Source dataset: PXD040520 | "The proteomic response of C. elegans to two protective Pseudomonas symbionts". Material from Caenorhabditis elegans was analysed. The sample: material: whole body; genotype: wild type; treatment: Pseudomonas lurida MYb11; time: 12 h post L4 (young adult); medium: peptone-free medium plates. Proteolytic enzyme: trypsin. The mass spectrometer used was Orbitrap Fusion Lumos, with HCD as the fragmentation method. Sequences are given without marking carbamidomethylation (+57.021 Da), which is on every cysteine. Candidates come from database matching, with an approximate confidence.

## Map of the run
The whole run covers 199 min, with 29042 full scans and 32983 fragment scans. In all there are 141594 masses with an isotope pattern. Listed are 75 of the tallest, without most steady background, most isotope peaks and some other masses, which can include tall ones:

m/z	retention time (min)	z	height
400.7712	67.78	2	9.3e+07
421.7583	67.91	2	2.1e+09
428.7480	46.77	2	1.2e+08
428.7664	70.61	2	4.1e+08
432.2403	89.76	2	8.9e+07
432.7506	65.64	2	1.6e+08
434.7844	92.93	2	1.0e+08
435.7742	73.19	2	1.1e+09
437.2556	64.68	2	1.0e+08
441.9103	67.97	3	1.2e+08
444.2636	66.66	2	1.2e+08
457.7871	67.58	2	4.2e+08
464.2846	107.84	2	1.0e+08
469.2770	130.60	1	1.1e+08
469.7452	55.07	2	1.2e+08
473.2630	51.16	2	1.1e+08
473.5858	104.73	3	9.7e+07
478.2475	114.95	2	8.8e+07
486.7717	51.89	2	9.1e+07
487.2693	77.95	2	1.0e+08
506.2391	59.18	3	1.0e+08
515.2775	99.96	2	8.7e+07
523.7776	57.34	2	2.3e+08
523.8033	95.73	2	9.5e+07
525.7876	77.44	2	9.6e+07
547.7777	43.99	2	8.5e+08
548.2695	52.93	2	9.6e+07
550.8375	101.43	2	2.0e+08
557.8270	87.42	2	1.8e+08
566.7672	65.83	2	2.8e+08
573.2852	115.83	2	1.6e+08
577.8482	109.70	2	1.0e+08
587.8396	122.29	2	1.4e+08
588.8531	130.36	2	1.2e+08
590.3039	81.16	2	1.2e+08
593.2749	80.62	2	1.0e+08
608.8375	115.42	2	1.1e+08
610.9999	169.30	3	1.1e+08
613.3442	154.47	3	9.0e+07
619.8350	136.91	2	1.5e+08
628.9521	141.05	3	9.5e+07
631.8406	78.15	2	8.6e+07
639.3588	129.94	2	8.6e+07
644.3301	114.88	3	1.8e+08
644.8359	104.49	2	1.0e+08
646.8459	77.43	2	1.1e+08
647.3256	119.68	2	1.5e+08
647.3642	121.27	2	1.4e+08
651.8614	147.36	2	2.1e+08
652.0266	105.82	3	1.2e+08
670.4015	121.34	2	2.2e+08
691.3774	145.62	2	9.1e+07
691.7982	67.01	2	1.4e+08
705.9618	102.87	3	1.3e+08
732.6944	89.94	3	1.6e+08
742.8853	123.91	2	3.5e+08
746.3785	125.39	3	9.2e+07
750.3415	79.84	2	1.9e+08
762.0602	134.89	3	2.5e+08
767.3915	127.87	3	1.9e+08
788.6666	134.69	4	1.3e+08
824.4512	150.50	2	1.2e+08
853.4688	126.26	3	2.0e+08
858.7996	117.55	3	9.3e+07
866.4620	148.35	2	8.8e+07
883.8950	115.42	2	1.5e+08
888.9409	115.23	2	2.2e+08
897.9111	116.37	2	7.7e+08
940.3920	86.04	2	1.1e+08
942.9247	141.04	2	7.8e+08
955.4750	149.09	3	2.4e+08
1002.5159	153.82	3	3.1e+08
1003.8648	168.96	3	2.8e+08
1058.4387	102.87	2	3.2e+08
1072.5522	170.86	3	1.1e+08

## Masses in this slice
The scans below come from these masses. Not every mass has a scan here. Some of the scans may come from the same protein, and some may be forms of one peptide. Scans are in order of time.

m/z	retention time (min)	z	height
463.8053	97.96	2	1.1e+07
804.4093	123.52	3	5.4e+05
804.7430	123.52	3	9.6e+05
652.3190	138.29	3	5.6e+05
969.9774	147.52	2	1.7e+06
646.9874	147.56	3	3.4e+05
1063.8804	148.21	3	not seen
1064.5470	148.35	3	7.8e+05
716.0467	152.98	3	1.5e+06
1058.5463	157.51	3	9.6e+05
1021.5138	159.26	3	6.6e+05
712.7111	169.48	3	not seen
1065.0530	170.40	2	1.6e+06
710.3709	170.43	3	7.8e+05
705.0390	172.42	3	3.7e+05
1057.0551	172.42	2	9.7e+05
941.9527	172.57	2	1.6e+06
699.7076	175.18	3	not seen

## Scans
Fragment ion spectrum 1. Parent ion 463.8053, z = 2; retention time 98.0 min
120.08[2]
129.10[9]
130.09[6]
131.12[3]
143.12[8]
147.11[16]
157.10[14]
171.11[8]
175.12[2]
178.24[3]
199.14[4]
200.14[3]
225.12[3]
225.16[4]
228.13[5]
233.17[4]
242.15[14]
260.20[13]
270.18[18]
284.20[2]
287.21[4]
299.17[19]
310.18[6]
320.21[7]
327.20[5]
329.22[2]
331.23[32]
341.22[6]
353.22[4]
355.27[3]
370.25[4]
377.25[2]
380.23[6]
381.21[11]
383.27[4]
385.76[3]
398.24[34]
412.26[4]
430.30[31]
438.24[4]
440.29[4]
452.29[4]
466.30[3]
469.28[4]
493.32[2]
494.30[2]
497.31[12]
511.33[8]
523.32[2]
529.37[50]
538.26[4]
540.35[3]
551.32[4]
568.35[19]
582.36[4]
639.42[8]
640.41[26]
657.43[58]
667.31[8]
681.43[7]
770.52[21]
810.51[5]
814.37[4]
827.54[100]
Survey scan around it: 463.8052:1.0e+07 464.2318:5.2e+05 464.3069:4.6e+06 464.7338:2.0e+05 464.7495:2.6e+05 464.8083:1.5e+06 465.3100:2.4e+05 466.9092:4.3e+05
Peak assignments:
- y1, 147.11
- y2, 260.20
- y3, 331.23
- y4, 430.30
- y5, 529.37
- y6, 657.43
- y6(2+), 329.22
- y7, 770.52
- y7(2+), 385.76
- y8, 827.54
- b2, 157.10
- b3, 270.18
- b4, 398.24
- b5, 497.31
- y1-NH3, 130.09
- y6-NH3, 640.41
- y7-NH3(2+), 377.25
- y8-NH3, 810.51
- b4-H2O, 380.23
- b4-NH3, 381.21
- a2, 129.10
- a4, 370.25
- internal GL-CO, 143.12
- internal GL, 171.11
- internal VV, 199.14
- internal QV-CO, 200.14
- internal QV, 228.13
- internal LQ, 242.15
- internal VAI, 284.20
- internal GLQ, 299.17
- internal QVV, 327.20
- internal LQV, 341.22
- internal VVAI, 383.27
- internal LQVV, 440.29
Interpretation: VGLQVVAIK (prob. 99%)
Protein: Chaperonin homolog Hsp-60, mitochondrial (hsp-60, P50140)

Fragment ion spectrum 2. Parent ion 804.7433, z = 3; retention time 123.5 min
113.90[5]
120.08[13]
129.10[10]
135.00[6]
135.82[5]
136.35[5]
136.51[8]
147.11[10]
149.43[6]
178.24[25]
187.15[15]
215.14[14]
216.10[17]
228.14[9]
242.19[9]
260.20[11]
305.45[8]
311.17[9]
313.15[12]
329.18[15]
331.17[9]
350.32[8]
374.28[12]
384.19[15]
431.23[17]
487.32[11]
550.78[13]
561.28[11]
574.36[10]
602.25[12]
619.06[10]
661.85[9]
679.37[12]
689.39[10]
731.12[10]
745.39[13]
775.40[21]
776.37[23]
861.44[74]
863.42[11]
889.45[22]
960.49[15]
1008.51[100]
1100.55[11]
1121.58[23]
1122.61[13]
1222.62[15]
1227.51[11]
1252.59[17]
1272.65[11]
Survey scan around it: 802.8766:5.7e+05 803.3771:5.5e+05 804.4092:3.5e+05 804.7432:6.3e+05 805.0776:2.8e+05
Peak assignments:
- y1, 147.11
- y2, 260.20
- y3(2+), 187.15
- y4, 487.32
- y5, 574.36
- y6, 689.39
- y8, 861.44
- y9, 1008.51
- y10, 1121.58
- y11, 1222.62
- b2, 216.10
- b3, 329.18
- b7, 776.37
- b8, 889.45
- b9, 960.49
- y1-H2O, 129.10
- b3-H2O, 311.17
- b11-H2O, 1100.55
- b11-H2O(2+), 550.78
- b13-H2O, 1272.65
- internal TL, 215.14
- internal NL, 228.14
- imm F, 120.08
Interpretation: NTLKDM(ox)GIATGATIFGDDSNLIK isolated at M+1 (prob. 99%)
Protein: Chaperonin homolog Hsp-60, mitochondrial (hsp-60, P50140)

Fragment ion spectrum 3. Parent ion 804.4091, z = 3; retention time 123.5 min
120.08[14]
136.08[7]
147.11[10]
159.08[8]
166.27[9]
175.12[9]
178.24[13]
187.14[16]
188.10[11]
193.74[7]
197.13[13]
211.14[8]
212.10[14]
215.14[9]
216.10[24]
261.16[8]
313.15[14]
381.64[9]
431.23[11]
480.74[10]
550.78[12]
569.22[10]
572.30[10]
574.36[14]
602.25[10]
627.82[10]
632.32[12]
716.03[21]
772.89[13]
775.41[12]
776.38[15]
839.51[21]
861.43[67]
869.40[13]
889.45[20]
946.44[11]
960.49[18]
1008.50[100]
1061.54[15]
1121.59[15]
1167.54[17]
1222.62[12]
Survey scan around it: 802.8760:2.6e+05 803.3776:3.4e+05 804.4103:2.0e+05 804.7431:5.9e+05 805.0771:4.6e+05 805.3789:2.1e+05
Peak assignments:
- y1, 147.11
- y3(2+), 187.14
- y5, 574.36
- y8, 861.43
- y9, 1008.50
- y10, 1121.59
- y11, 1222.62
- b2, 216.10
- b5, 572.30
- b8, 889.45
- b9, 960.49
- b9(2+), 480.74
- b10, 1061.54
- b11-H2O(2+), 550.78
- a2, 188.10
- internal TG, 159.08
- internal TL-H2O, 197.13
- internal TL, 215.14
- internal IF, 261.16
- imm F, 120.08
Interpretation: NTLKDM(ox)GIATGATIFGDDSNLIK (prob. 99%)
Protein: Chaperonin homolog Hsp-60, mitochondrial (hsp-60, P50140)

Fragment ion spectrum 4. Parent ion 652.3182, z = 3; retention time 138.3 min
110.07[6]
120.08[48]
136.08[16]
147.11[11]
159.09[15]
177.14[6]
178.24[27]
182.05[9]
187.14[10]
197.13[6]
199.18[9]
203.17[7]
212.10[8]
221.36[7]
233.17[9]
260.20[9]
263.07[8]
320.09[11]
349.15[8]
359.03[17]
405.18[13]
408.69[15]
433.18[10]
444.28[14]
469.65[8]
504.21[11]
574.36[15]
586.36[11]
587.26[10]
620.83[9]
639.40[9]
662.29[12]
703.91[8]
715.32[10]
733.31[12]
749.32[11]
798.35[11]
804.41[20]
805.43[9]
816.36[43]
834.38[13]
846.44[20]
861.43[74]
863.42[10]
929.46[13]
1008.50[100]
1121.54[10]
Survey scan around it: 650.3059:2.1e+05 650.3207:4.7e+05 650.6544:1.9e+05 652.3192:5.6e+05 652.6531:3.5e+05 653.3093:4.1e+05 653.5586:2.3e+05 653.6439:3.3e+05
Compared with scan 3, the neutral mass is about 456.27 Da lighter. Shared peaks include that scan's y1, y3(2+), y5, y8 and y9. Moved by the same mass: scan 3's b8 to 433.18 (b4 here), b9 to 504.21 (b5 here).
Peak assignments:
- y1, 147.11
- y2, 260.20
- y3(2+), 187.14
- y5, 574.36
- y7, 804.41
- y8, 861.43
- y9, 1008.50
- b2, 263.07
- b3, 320.09
- b4, 433.18
- b5, 504.21
- b7, 662.29
- b8, 733.31
- b9, 834.38
- b6-H2O, 587.26
- b8-H2O, 715.32
- b9-H2O, 816.36
- a4, 405.18
- imm F, 120.08
Interpretation: DM(ox)GIATGATIFGDDSNLIK (prob. 99%)
Protein: Chaperonin homolog Hsp-60, mitochondrial (hsp-60, P50140)

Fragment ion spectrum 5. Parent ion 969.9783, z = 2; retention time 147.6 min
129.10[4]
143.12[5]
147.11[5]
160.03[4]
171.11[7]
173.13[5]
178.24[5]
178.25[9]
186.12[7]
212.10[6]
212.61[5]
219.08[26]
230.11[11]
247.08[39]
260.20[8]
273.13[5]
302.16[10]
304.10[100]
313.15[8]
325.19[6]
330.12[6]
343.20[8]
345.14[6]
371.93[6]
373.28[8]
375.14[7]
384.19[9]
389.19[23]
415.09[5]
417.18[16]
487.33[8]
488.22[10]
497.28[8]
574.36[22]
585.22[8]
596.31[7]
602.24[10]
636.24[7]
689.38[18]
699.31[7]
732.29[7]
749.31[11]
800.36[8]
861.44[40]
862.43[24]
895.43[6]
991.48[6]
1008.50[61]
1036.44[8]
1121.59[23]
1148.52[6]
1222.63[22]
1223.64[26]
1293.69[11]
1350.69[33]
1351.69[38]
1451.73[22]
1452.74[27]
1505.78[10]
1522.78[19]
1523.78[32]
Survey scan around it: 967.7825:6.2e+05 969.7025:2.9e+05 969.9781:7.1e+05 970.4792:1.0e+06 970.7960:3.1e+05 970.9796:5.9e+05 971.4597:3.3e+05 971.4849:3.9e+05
Compared with scan 4, this peptide measures about 15.99 Da lighter. Recurring here: that scan's y1, y2, y5, y8 and y9. Moved by the same mass: scan 4's b2 to 247.08, b3 to 304.10, b4 to 417.18, b5 to 488.22.
Peak assignments:
- y1, 147.11
- y2, 260.20
- y3, 373.28
- y4, 487.33
- y5, 574.36
- y6, 689.38
- y8, 861.44
- y9, 1008.50
- y10, 1121.59
- y11, 1222.63
- y12, 1293.69
- y13, 1350.69
- y14, 1451.73
- y15, 1522.78
- b2, 247.08
- b3, 304.10
- b4, 417.18
- b5, 488.22
- y1-H2O, 129.10
- y9-NH3, 991.48
- b8-H2O, 699.31
- b9-H2O, 800.36
- a2, 219.08
- a4, 389.19
- internal GI-CO, 143.12
- internal GI, 171.11
- internal ATG-H2O, 212.10
- internal ATG, 230.11
- internal GIAT, 343.20
- y11 iso1, 1223.64
- y13 iso1, 1351.69
- y14 iso1, 1452.74
- y15 iso1, 1523.78
Interpretation: DMGIATGATIFGDDSNLIK (prob. 99%)
Protein: Chaperonin homolog Hsp-60, mitochondrial (hsp-60, P50140)

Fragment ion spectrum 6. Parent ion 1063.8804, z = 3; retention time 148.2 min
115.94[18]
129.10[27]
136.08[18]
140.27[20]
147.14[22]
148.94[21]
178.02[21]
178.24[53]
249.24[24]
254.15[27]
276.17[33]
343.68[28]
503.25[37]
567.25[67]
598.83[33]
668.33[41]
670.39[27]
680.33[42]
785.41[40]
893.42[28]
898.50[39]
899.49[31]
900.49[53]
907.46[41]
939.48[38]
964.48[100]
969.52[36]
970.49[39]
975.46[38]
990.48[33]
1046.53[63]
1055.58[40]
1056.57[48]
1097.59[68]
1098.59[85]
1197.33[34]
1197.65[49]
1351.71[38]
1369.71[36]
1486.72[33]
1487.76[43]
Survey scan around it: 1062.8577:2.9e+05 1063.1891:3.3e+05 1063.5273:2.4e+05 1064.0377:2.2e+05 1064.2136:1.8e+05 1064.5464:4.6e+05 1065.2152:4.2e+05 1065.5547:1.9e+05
Peak assignments:
- y5, 567.25
- y6, 680.33
- y8, 907.46
- y9, 964.48
- b7, 785.41
- b8, 898.50
- b9, 969.52
- b10, 1097.59
- b11(2+), 598.83
- y1-H2O, 129.10
- y5-CH4SO, 503.25
- y9-CH4SO, 900.49
- y10-NH3, 1046.53
- b13-NH3, 1351.71
- internal PEEIAQ, 668.33
- b10 iso1, 1098.59
Interpretation: KVTTPEEIAQVATISAN(deam)GDTVVGNLISDAM(ox)K (prob. 50%); or KVTTPEEIAQ(deam)VATISANGDTVVGNLISDAM(ox)K (prob. 30%); or KVTTPEEIAQVATISANGDTVVGNLISDAM(ox)K isolated at M+1 (prob. 5%)
The 1 Da shift has two readings: isotope or deamidation.
Protein: Chaperonin homolog Hsp-60, mitochondrial (hsp-60, P50140)

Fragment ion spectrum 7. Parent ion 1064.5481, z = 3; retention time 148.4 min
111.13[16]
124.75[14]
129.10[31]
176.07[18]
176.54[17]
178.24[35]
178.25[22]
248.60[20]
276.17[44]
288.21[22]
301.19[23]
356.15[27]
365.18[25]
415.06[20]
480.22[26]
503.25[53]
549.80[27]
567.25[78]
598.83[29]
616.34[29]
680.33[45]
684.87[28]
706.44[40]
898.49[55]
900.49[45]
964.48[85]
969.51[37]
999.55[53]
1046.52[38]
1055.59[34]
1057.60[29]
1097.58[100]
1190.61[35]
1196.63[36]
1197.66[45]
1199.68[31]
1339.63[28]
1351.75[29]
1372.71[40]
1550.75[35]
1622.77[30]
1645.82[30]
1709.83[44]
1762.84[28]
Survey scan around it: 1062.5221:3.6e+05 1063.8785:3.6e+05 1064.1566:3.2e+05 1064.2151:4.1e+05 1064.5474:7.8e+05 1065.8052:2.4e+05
Peak assignments:
- y3, 365.18
- y4, 480.22
- y5, 567.25
- y6, 680.33
- y9, 964.48
- y15, 1550.75
- b8, 898.49
- b9, 969.51
- b10, 1097.58
- b11, 1196.63
- b11(2+), 598.83
- b13(2+), 684.87
- y1-H2O, 129.10
- y3-CH4SO, 301.19
- y10-CH4SO, 999.55
- y10-NH3, 1046.52
- b24-NH3(2+), 1190.61
- internal PEE, 356.15
Interpretation: KVTTPEEIAQVATISAN(deam)GDTVVGNLISDAM(ox)K isolated at M+2 (prob. 90%)
Protein: Chaperonin homolog Hsp-60, mitochondrial (hsp-60, P50140)

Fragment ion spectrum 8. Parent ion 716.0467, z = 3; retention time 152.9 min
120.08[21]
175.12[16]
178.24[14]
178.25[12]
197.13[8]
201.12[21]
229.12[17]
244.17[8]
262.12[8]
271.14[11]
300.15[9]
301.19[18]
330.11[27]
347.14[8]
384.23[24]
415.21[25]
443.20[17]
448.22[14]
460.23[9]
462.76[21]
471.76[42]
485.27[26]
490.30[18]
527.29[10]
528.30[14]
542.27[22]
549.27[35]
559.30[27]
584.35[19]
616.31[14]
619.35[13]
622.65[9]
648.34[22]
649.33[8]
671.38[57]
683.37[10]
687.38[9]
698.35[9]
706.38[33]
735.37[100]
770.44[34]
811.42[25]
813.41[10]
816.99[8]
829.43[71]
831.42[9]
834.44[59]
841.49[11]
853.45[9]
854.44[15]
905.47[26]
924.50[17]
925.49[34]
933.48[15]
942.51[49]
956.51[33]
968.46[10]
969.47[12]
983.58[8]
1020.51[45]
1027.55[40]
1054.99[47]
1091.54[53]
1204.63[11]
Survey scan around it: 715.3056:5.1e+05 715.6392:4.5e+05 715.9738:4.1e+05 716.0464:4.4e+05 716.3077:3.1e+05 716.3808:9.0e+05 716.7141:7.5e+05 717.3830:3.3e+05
Peak assignments:
- y2, 244.17
- y3, 301.19
- y4, 448.22
- y5, 549.27
- y6, 648.34
- y7, 735.37
- y8, 834.44
- y9, 905.47
- y10, 1020.51
- y11, 1091.54
- y12, 1204.63
- b3, 347.14
- b4, 460.23
- b5, 559.30
- b6, 616.31
- b8, 829.43
- b9, 942.51
- y4-CH4SO, 384.23
- y5-CH4SO, 485.27
- y6-CH4SO, 584.35
- y7-CH4SO, 671.38
- y8-CH4SO, 770.44
- y9-CH4SO, 841.49
- y10-CH4SO, 956.51
- y11-CH4SO, 1027.55
- b3-NH3, 330.11
- b4-NH3, 443.20
- b7-NH3, 698.35
- b8-H2O, 811.42
- b9-H2O, 924.50
- b9-NH3, 925.49
- internal VT, 201.12
- internal GVN, 271.14
- internal LAD, 300.15
Interpretation: QAM(ox)LVGVNLLADAVSVTM(ox)GPK (prob. 99%)
Protein: Chaperonin homolog Hsp-60, mitochondrial (hsp-60, P50140)

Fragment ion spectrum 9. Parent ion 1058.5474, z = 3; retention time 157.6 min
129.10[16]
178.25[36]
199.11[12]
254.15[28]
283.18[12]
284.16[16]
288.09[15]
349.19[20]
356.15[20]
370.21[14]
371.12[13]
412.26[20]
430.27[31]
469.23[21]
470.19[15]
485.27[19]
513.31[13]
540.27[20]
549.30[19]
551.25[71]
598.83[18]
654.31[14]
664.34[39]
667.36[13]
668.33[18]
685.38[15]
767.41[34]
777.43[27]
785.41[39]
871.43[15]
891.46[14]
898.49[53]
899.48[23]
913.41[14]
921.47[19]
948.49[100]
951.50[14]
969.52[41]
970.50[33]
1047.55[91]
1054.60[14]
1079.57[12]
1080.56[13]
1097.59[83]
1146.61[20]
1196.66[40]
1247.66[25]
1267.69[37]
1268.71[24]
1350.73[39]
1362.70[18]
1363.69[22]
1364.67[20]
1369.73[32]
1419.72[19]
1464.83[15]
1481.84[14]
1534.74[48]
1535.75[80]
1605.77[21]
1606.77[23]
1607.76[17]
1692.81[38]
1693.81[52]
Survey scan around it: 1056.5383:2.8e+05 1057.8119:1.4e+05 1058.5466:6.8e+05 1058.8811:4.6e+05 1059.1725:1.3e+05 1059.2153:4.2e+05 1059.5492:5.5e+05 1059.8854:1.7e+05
Peak assignments:
- y3, 349.19
- y5, 551.25
- y6, 664.34
- y7, 777.43
- y8, 891.46
- y9, 948.49
- y10, 1047.55
- y11, 1146.61
- y12, 1247.66
- y13, 1362.70
- y14, 1419.72
- y15, 1534.74
- y16, 1605.77
- y17, 1692.81
- b4, 430.27
- b7, 785.41
- b8, 898.49
- b9, 969.52
- b9(2+), 485.27
- b10, 1097.59
- b10(2+), 549.30
- b11, 1196.66
- b11(2+), 598.83
- b12, 1267.69
- b14, 1481.84
- y1-H2O, 129.10
- y27-H2O(2+), 1363.69
- b4-H2O, 412.26
- b7-H2O, 767.41
- b10-H2O, 1079.57
- b10-NH3, 1080.56
- b13-H2O, 1350.73
- internal TP, 199.11
- internal N(deam)GD, 288.09
- internal PEE, 356.15
- internal AQVA, 370.21
- internal PEEI, 469.23
- internal PEEIA, 540.27
- internal PEEIAQ, 668.33
- y15 iso1, 1535.75
- y16 iso1, 1606.77
- y17 iso1, 1693.81
Interpretation: KVTTPEEIAQVATISAN(deam)GDTVVGNLISDAMK (prob. 90%)
Protein: Chaperonin homolog Hsp-60, mitochondrial (hsp-60, P50140)

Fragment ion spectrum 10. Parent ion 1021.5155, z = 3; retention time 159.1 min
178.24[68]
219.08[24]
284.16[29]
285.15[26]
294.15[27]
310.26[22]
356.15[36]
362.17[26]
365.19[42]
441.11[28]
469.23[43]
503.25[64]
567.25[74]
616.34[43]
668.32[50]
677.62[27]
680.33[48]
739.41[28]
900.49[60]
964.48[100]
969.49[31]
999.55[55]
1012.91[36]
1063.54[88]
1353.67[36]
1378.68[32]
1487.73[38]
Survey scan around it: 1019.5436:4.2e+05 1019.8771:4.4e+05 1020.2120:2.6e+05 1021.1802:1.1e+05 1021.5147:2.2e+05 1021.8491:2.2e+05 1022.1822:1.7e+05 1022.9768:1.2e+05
Peak assignments:
- y2, 294.15
- y3, 365.19
- y5, 567.25
- y6, 680.33
- y9, 964.48
- y10, 1063.54
- y13, 1378.68
- b9, 969.49
- y5-CH4SO, 503.25
- y6-CH4SO, 616.34
- y9-CH4SO, 900.49
- y10-CH4SO, 999.55
- b3-H2O, 284.16
- internal GNL, 285.15
- internal PEE, 356.15
- internal PEEI, 469.23
Interpretation: VTTPEEIAQVATISAN(deam)GDTVVGNLISDAM(ox)K isolated at M+1 (prob. 85%)
Protein: Chaperonin homolog Hsp-60, mitochondrial (hsp-60, P50140)

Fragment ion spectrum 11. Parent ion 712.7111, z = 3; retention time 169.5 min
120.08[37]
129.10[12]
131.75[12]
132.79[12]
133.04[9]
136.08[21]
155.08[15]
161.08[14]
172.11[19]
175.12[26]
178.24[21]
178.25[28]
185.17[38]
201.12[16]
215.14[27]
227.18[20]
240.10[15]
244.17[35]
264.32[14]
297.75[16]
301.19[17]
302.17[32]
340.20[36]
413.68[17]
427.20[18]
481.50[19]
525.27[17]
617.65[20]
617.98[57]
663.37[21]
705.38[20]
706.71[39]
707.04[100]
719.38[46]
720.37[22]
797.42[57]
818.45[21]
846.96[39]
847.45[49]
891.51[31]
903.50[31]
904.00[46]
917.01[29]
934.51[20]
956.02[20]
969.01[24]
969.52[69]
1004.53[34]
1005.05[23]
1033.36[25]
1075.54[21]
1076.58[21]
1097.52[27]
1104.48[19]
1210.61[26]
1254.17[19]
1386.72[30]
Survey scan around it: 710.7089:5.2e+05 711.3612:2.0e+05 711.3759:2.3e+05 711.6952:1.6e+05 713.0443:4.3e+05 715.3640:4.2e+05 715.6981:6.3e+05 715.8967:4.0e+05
Peak assignments:
- y2, 244.17
- y3, 301.19
- y7, 719.38
- y8, 818.45
- y11, 1097.52
- y12, 1210.61
- y16(2+), 797.42
- y17(2+), 846.96
- y18(2+), 903.50
- y19(2+), 969.01
- y20(2+), 1004.53
- y1-H2O, 129.10
- b4-NH3, 427.20
- a2, 172.11
- precursor-H2O(3+), 706.71
- precursor-NH3(3+), 707.04
- y17(2+) iso1, 847.45
- y18(2+) iso1, 904.00
Interpretation: QAMLVGVNLLADAVSVTMGPK with a sodium ion in place of a proton (+21.982 Da) (unlocalised) (prob. 90%)
Protein: Chaperonin homolog Hsp-60, mitochondrial (hsp-60, P50140)

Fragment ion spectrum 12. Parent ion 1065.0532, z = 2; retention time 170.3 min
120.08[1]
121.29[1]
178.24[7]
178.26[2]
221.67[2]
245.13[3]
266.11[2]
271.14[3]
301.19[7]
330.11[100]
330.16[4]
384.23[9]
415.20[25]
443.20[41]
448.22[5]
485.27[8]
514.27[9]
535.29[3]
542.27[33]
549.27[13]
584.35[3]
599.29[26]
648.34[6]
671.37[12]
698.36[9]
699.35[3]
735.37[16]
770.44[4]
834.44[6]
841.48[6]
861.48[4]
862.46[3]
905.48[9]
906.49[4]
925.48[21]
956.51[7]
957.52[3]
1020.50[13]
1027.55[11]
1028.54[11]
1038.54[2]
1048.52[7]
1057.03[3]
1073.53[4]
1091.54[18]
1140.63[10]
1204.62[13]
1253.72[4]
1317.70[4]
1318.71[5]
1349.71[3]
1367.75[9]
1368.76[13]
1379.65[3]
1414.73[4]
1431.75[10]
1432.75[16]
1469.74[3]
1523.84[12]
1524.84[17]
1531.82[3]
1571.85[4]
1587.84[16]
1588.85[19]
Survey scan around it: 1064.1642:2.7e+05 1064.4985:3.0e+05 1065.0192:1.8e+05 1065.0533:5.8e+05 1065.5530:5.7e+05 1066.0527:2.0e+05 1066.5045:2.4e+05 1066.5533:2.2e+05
Compared with scan 8, the neutral mass is about 17.03 Da lighter. Recurring here: scan 8's y5, y6, y7, y8, y9, y10, y11 and y12. Shifted by that mass: that scan's b3 to 330.11, b4 to 443.20, b5 to 542.27, b6 to 599.29, b9 to 925.48.
Peak assignments:
- y3, 301.19
- y4, 448.22
- y5, 549.27
- y6, 648.34
- y7, 735.37
- y8, 834.44
- y9, 905.48
- y10, 1020.50
- y11, 1091.54
- y12, 1204.62
- y13, 1317.70
- y14, 1431.75
- y16, 1587.84
- b3, 330.11
- b4, 443.20
- b5, 542.27
- b6, 599.29
- b7, 698.36
- b9, 925.48
- y4-CH4SO, 384.23
- y5-CH4SO, 485.27
- y7-CH4SO, 671.37
- y8-CH4SO, 770.44
- y9-CH4SO, 841.48
- y10-CH4SO, 956.51
- y11-CH4SO, 1027.55
- y11-H2O, 1073.53
- y12-CH4SO, 1140.63
- y13-CH4SO, 1253.72
- y14-CH4SO, 1367.75
- y14-NH3, 1414.73
- y16-CH4SO, 1523.84
- b3-CH4SO, 266.11
- b6-CH4SO, 535.29
- b9-CH4SO, 861.48
- a4, 415.20
- a5, 514.27
- internal GVN, 271.14
- y11-CH4SO iso1, 1028.54
- y13 iso1, 1318.71
- y14-CH4SO iso1, 1368.76
- y14 iso1, 1432.75
- y16-CH4SO iso1, 1524.84
- y16 iso1, 1588.85
Interpretation: (pyro)-QAM(ox)LVGVNLLADAVSVTM(ox)GPK (prob. 99%)
Protein: Chaperonin homolog Hsp-60, mitochondrial (hsp-60, P50140)

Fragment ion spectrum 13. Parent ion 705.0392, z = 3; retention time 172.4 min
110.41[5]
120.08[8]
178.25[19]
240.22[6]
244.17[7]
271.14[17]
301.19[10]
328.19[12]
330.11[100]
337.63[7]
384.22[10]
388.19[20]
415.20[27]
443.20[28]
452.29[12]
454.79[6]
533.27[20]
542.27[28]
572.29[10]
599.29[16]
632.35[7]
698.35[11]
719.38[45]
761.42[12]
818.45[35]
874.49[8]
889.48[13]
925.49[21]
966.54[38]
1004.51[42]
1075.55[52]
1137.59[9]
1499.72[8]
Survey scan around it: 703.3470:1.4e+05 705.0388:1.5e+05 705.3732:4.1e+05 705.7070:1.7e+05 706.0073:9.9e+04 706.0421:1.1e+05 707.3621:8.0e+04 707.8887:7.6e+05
Compared with scan 12, the neutral mass is about 16.00 Da lighter. Recurring here: that scan's b3, b4, b5, b6, b9 and y3. Moved by the same mass: scan 12's y5 to 533.27, y6 to 632.35, y7 to 719.38, y8 to 818.45, y9 to 889.48.
Peak assignments:
- y2, 244.17
- y3, 301.19
- y5, 533.27
- y6, 632.35
- y7, 719.38
- y8, 818.45
- y9, 889.48
- y10, 1004.51
- y11, 1075.55
- b3, 330.11
- b4, 443.20
- b5, 542.27
- b6, 599.29
- b9, 925.49
- y4-NH3, 415.20
- internal GVN, 271.14
- internal GVNL, 384.22
Interpretation: (pyro)-QAM(ox)LVGVNLLADAVSVTMGPK (prob. 99%)
Protein: Chaperonin homolog Hsp-60, mitochondrial (hsp-60, P50140)

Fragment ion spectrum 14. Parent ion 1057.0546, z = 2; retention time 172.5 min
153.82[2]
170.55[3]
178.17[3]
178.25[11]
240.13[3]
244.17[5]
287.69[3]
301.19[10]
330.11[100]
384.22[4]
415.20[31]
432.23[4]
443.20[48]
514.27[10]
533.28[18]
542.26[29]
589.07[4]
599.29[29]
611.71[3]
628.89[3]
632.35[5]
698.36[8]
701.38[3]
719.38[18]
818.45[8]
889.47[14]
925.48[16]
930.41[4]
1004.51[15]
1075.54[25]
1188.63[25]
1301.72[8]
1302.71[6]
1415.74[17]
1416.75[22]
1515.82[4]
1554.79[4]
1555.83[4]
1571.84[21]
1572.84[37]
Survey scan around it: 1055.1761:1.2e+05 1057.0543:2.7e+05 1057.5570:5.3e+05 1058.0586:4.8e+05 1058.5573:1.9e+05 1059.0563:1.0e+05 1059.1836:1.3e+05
The same neutral mass as scan 13, at another charge and at about the same time. The peaks in common include scan 13's y3, y5, y6, y7, y8, y9, y10 and y11.
Peak assignments:
- y2, 244.17
- y3, 301.19
- y4, 432.23
- y5, 533.28
- y6, 632.35
- y7, 719.38
- y8, 818.45
- y9, 889.47
- y10, 1004.51
- y11, 1075.54
- y12, 1188.63
- y13, 1301.72
- y14, 1415.74
- y16, 1571.84
- b3, 330.11
- b4, 443.20
- b5, 542.26
- b6, 599.29
- b7, 698.36
- b9, 925.48
- y4-NH3, 415.20
- a5, 514.27
- internal GVNL, 384.22
- y14 iso1, 1416.75
- y16 iso1, 1572.84
Interpretation: (pyro)-QAM(ox)LVGVNLLADAVSVTMGPK (prob. 99%)
Protein: Chaperonin homolog Hsp-60, mitochondrial (hsp-60, P50140)

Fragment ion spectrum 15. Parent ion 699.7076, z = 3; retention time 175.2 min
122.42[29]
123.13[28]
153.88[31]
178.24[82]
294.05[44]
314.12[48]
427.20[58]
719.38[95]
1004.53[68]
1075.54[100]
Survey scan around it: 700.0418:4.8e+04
Relative to scan 14, the neutral mass is about 15.99 Da lighter. The peaks in common include scan 14's y7 and y11. Shifted by that mass: that scan's b3 to 314.12, b4 to 427.20.
Peak assignments:
- y7, 719.38
- y11, 1075.54
- b3, 314.12
- b4, 427.20
Interpretation: (pyro)-QAMLVGVNLLADAVSVTMGPK (prob. 60%)
Protein: Chaperonin homolog Hsp-60, mitochondrial (hsp-60, P50140), if the peptide is right

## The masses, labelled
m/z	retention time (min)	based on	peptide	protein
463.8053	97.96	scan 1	VGLQVVAIK	hsp-60
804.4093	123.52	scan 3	NTLKDM(ox)GIATGATIFGDDSNLIK	hsp-60
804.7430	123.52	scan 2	NTLKDM(ox)GIATGATIFGDDSNLIK isolated at M+1	hsp-60
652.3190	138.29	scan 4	DM(ox)GIATGATIFGDDSNLIK	hsp-60
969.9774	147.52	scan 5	DMGIATGATIFGDDSNLIK	hsp-60
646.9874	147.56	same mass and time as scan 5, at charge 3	DMGIATGATIFGDDSNLIK	hsp-60
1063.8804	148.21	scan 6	KVTTPEEIAQVATISAN(deam)GDTVVGNLISDAM(ox)K (uncertain)	hsp-60
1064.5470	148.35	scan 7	KVTTPEEIAQVATISAN(deam)GDTVVGNLISDAM(ox)K isolated at M+2	hsp-60
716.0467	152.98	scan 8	QAM(ox)LVGVNLLADAVSVTM(ox)GPK	hsp-60
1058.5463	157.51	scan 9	KVTTPEEIAQVATISAN(deam)GDTVVGNLISDAMK	hsp-60
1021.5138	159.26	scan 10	VTTPEEIAQVATISAN(deam)GDTVVGNLISDAM(ox)K isolated at M+1	hsp-60
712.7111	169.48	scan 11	QAMLVGVNLLADAVSVTMGPK with a sodium ion in place of a proton (+21.982 Da); the site is not settled	hsp-60
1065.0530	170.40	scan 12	(pyro)-QAM(ox)LVGVNLLADAVSVTM(ox)GPK	hsp-60
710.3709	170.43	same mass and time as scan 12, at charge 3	(pyro)-QAM(ox)LVGVNLLADAVSVTM(ox)GPK	hsp-60
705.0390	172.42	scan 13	(pyro)-QAM(ox)LVGVNLLADAVSVTMGPK	hsp-60
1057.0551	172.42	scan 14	(pyro)-QAM(ox)LVGVNLLADAVSVTMGPK	hsp-60
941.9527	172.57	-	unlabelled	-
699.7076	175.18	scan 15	(pyro)-QAMLVGVNLLADAVSVTMGPK (uncertain)	hsp-60, if the peptide is right

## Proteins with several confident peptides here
- Scans 1, 2, 3, 4, 5, 6, 7, 8, 9, 10, 11, 12, 13 and 14: 6 peptides of Chaperonin homolog Hsp-60, mitochondrial (hsp-60, P50140). These scans cover residues 29-49, 152-182, 284-292 and 302-324 of its 568 residues. Scan 15 may belong here too.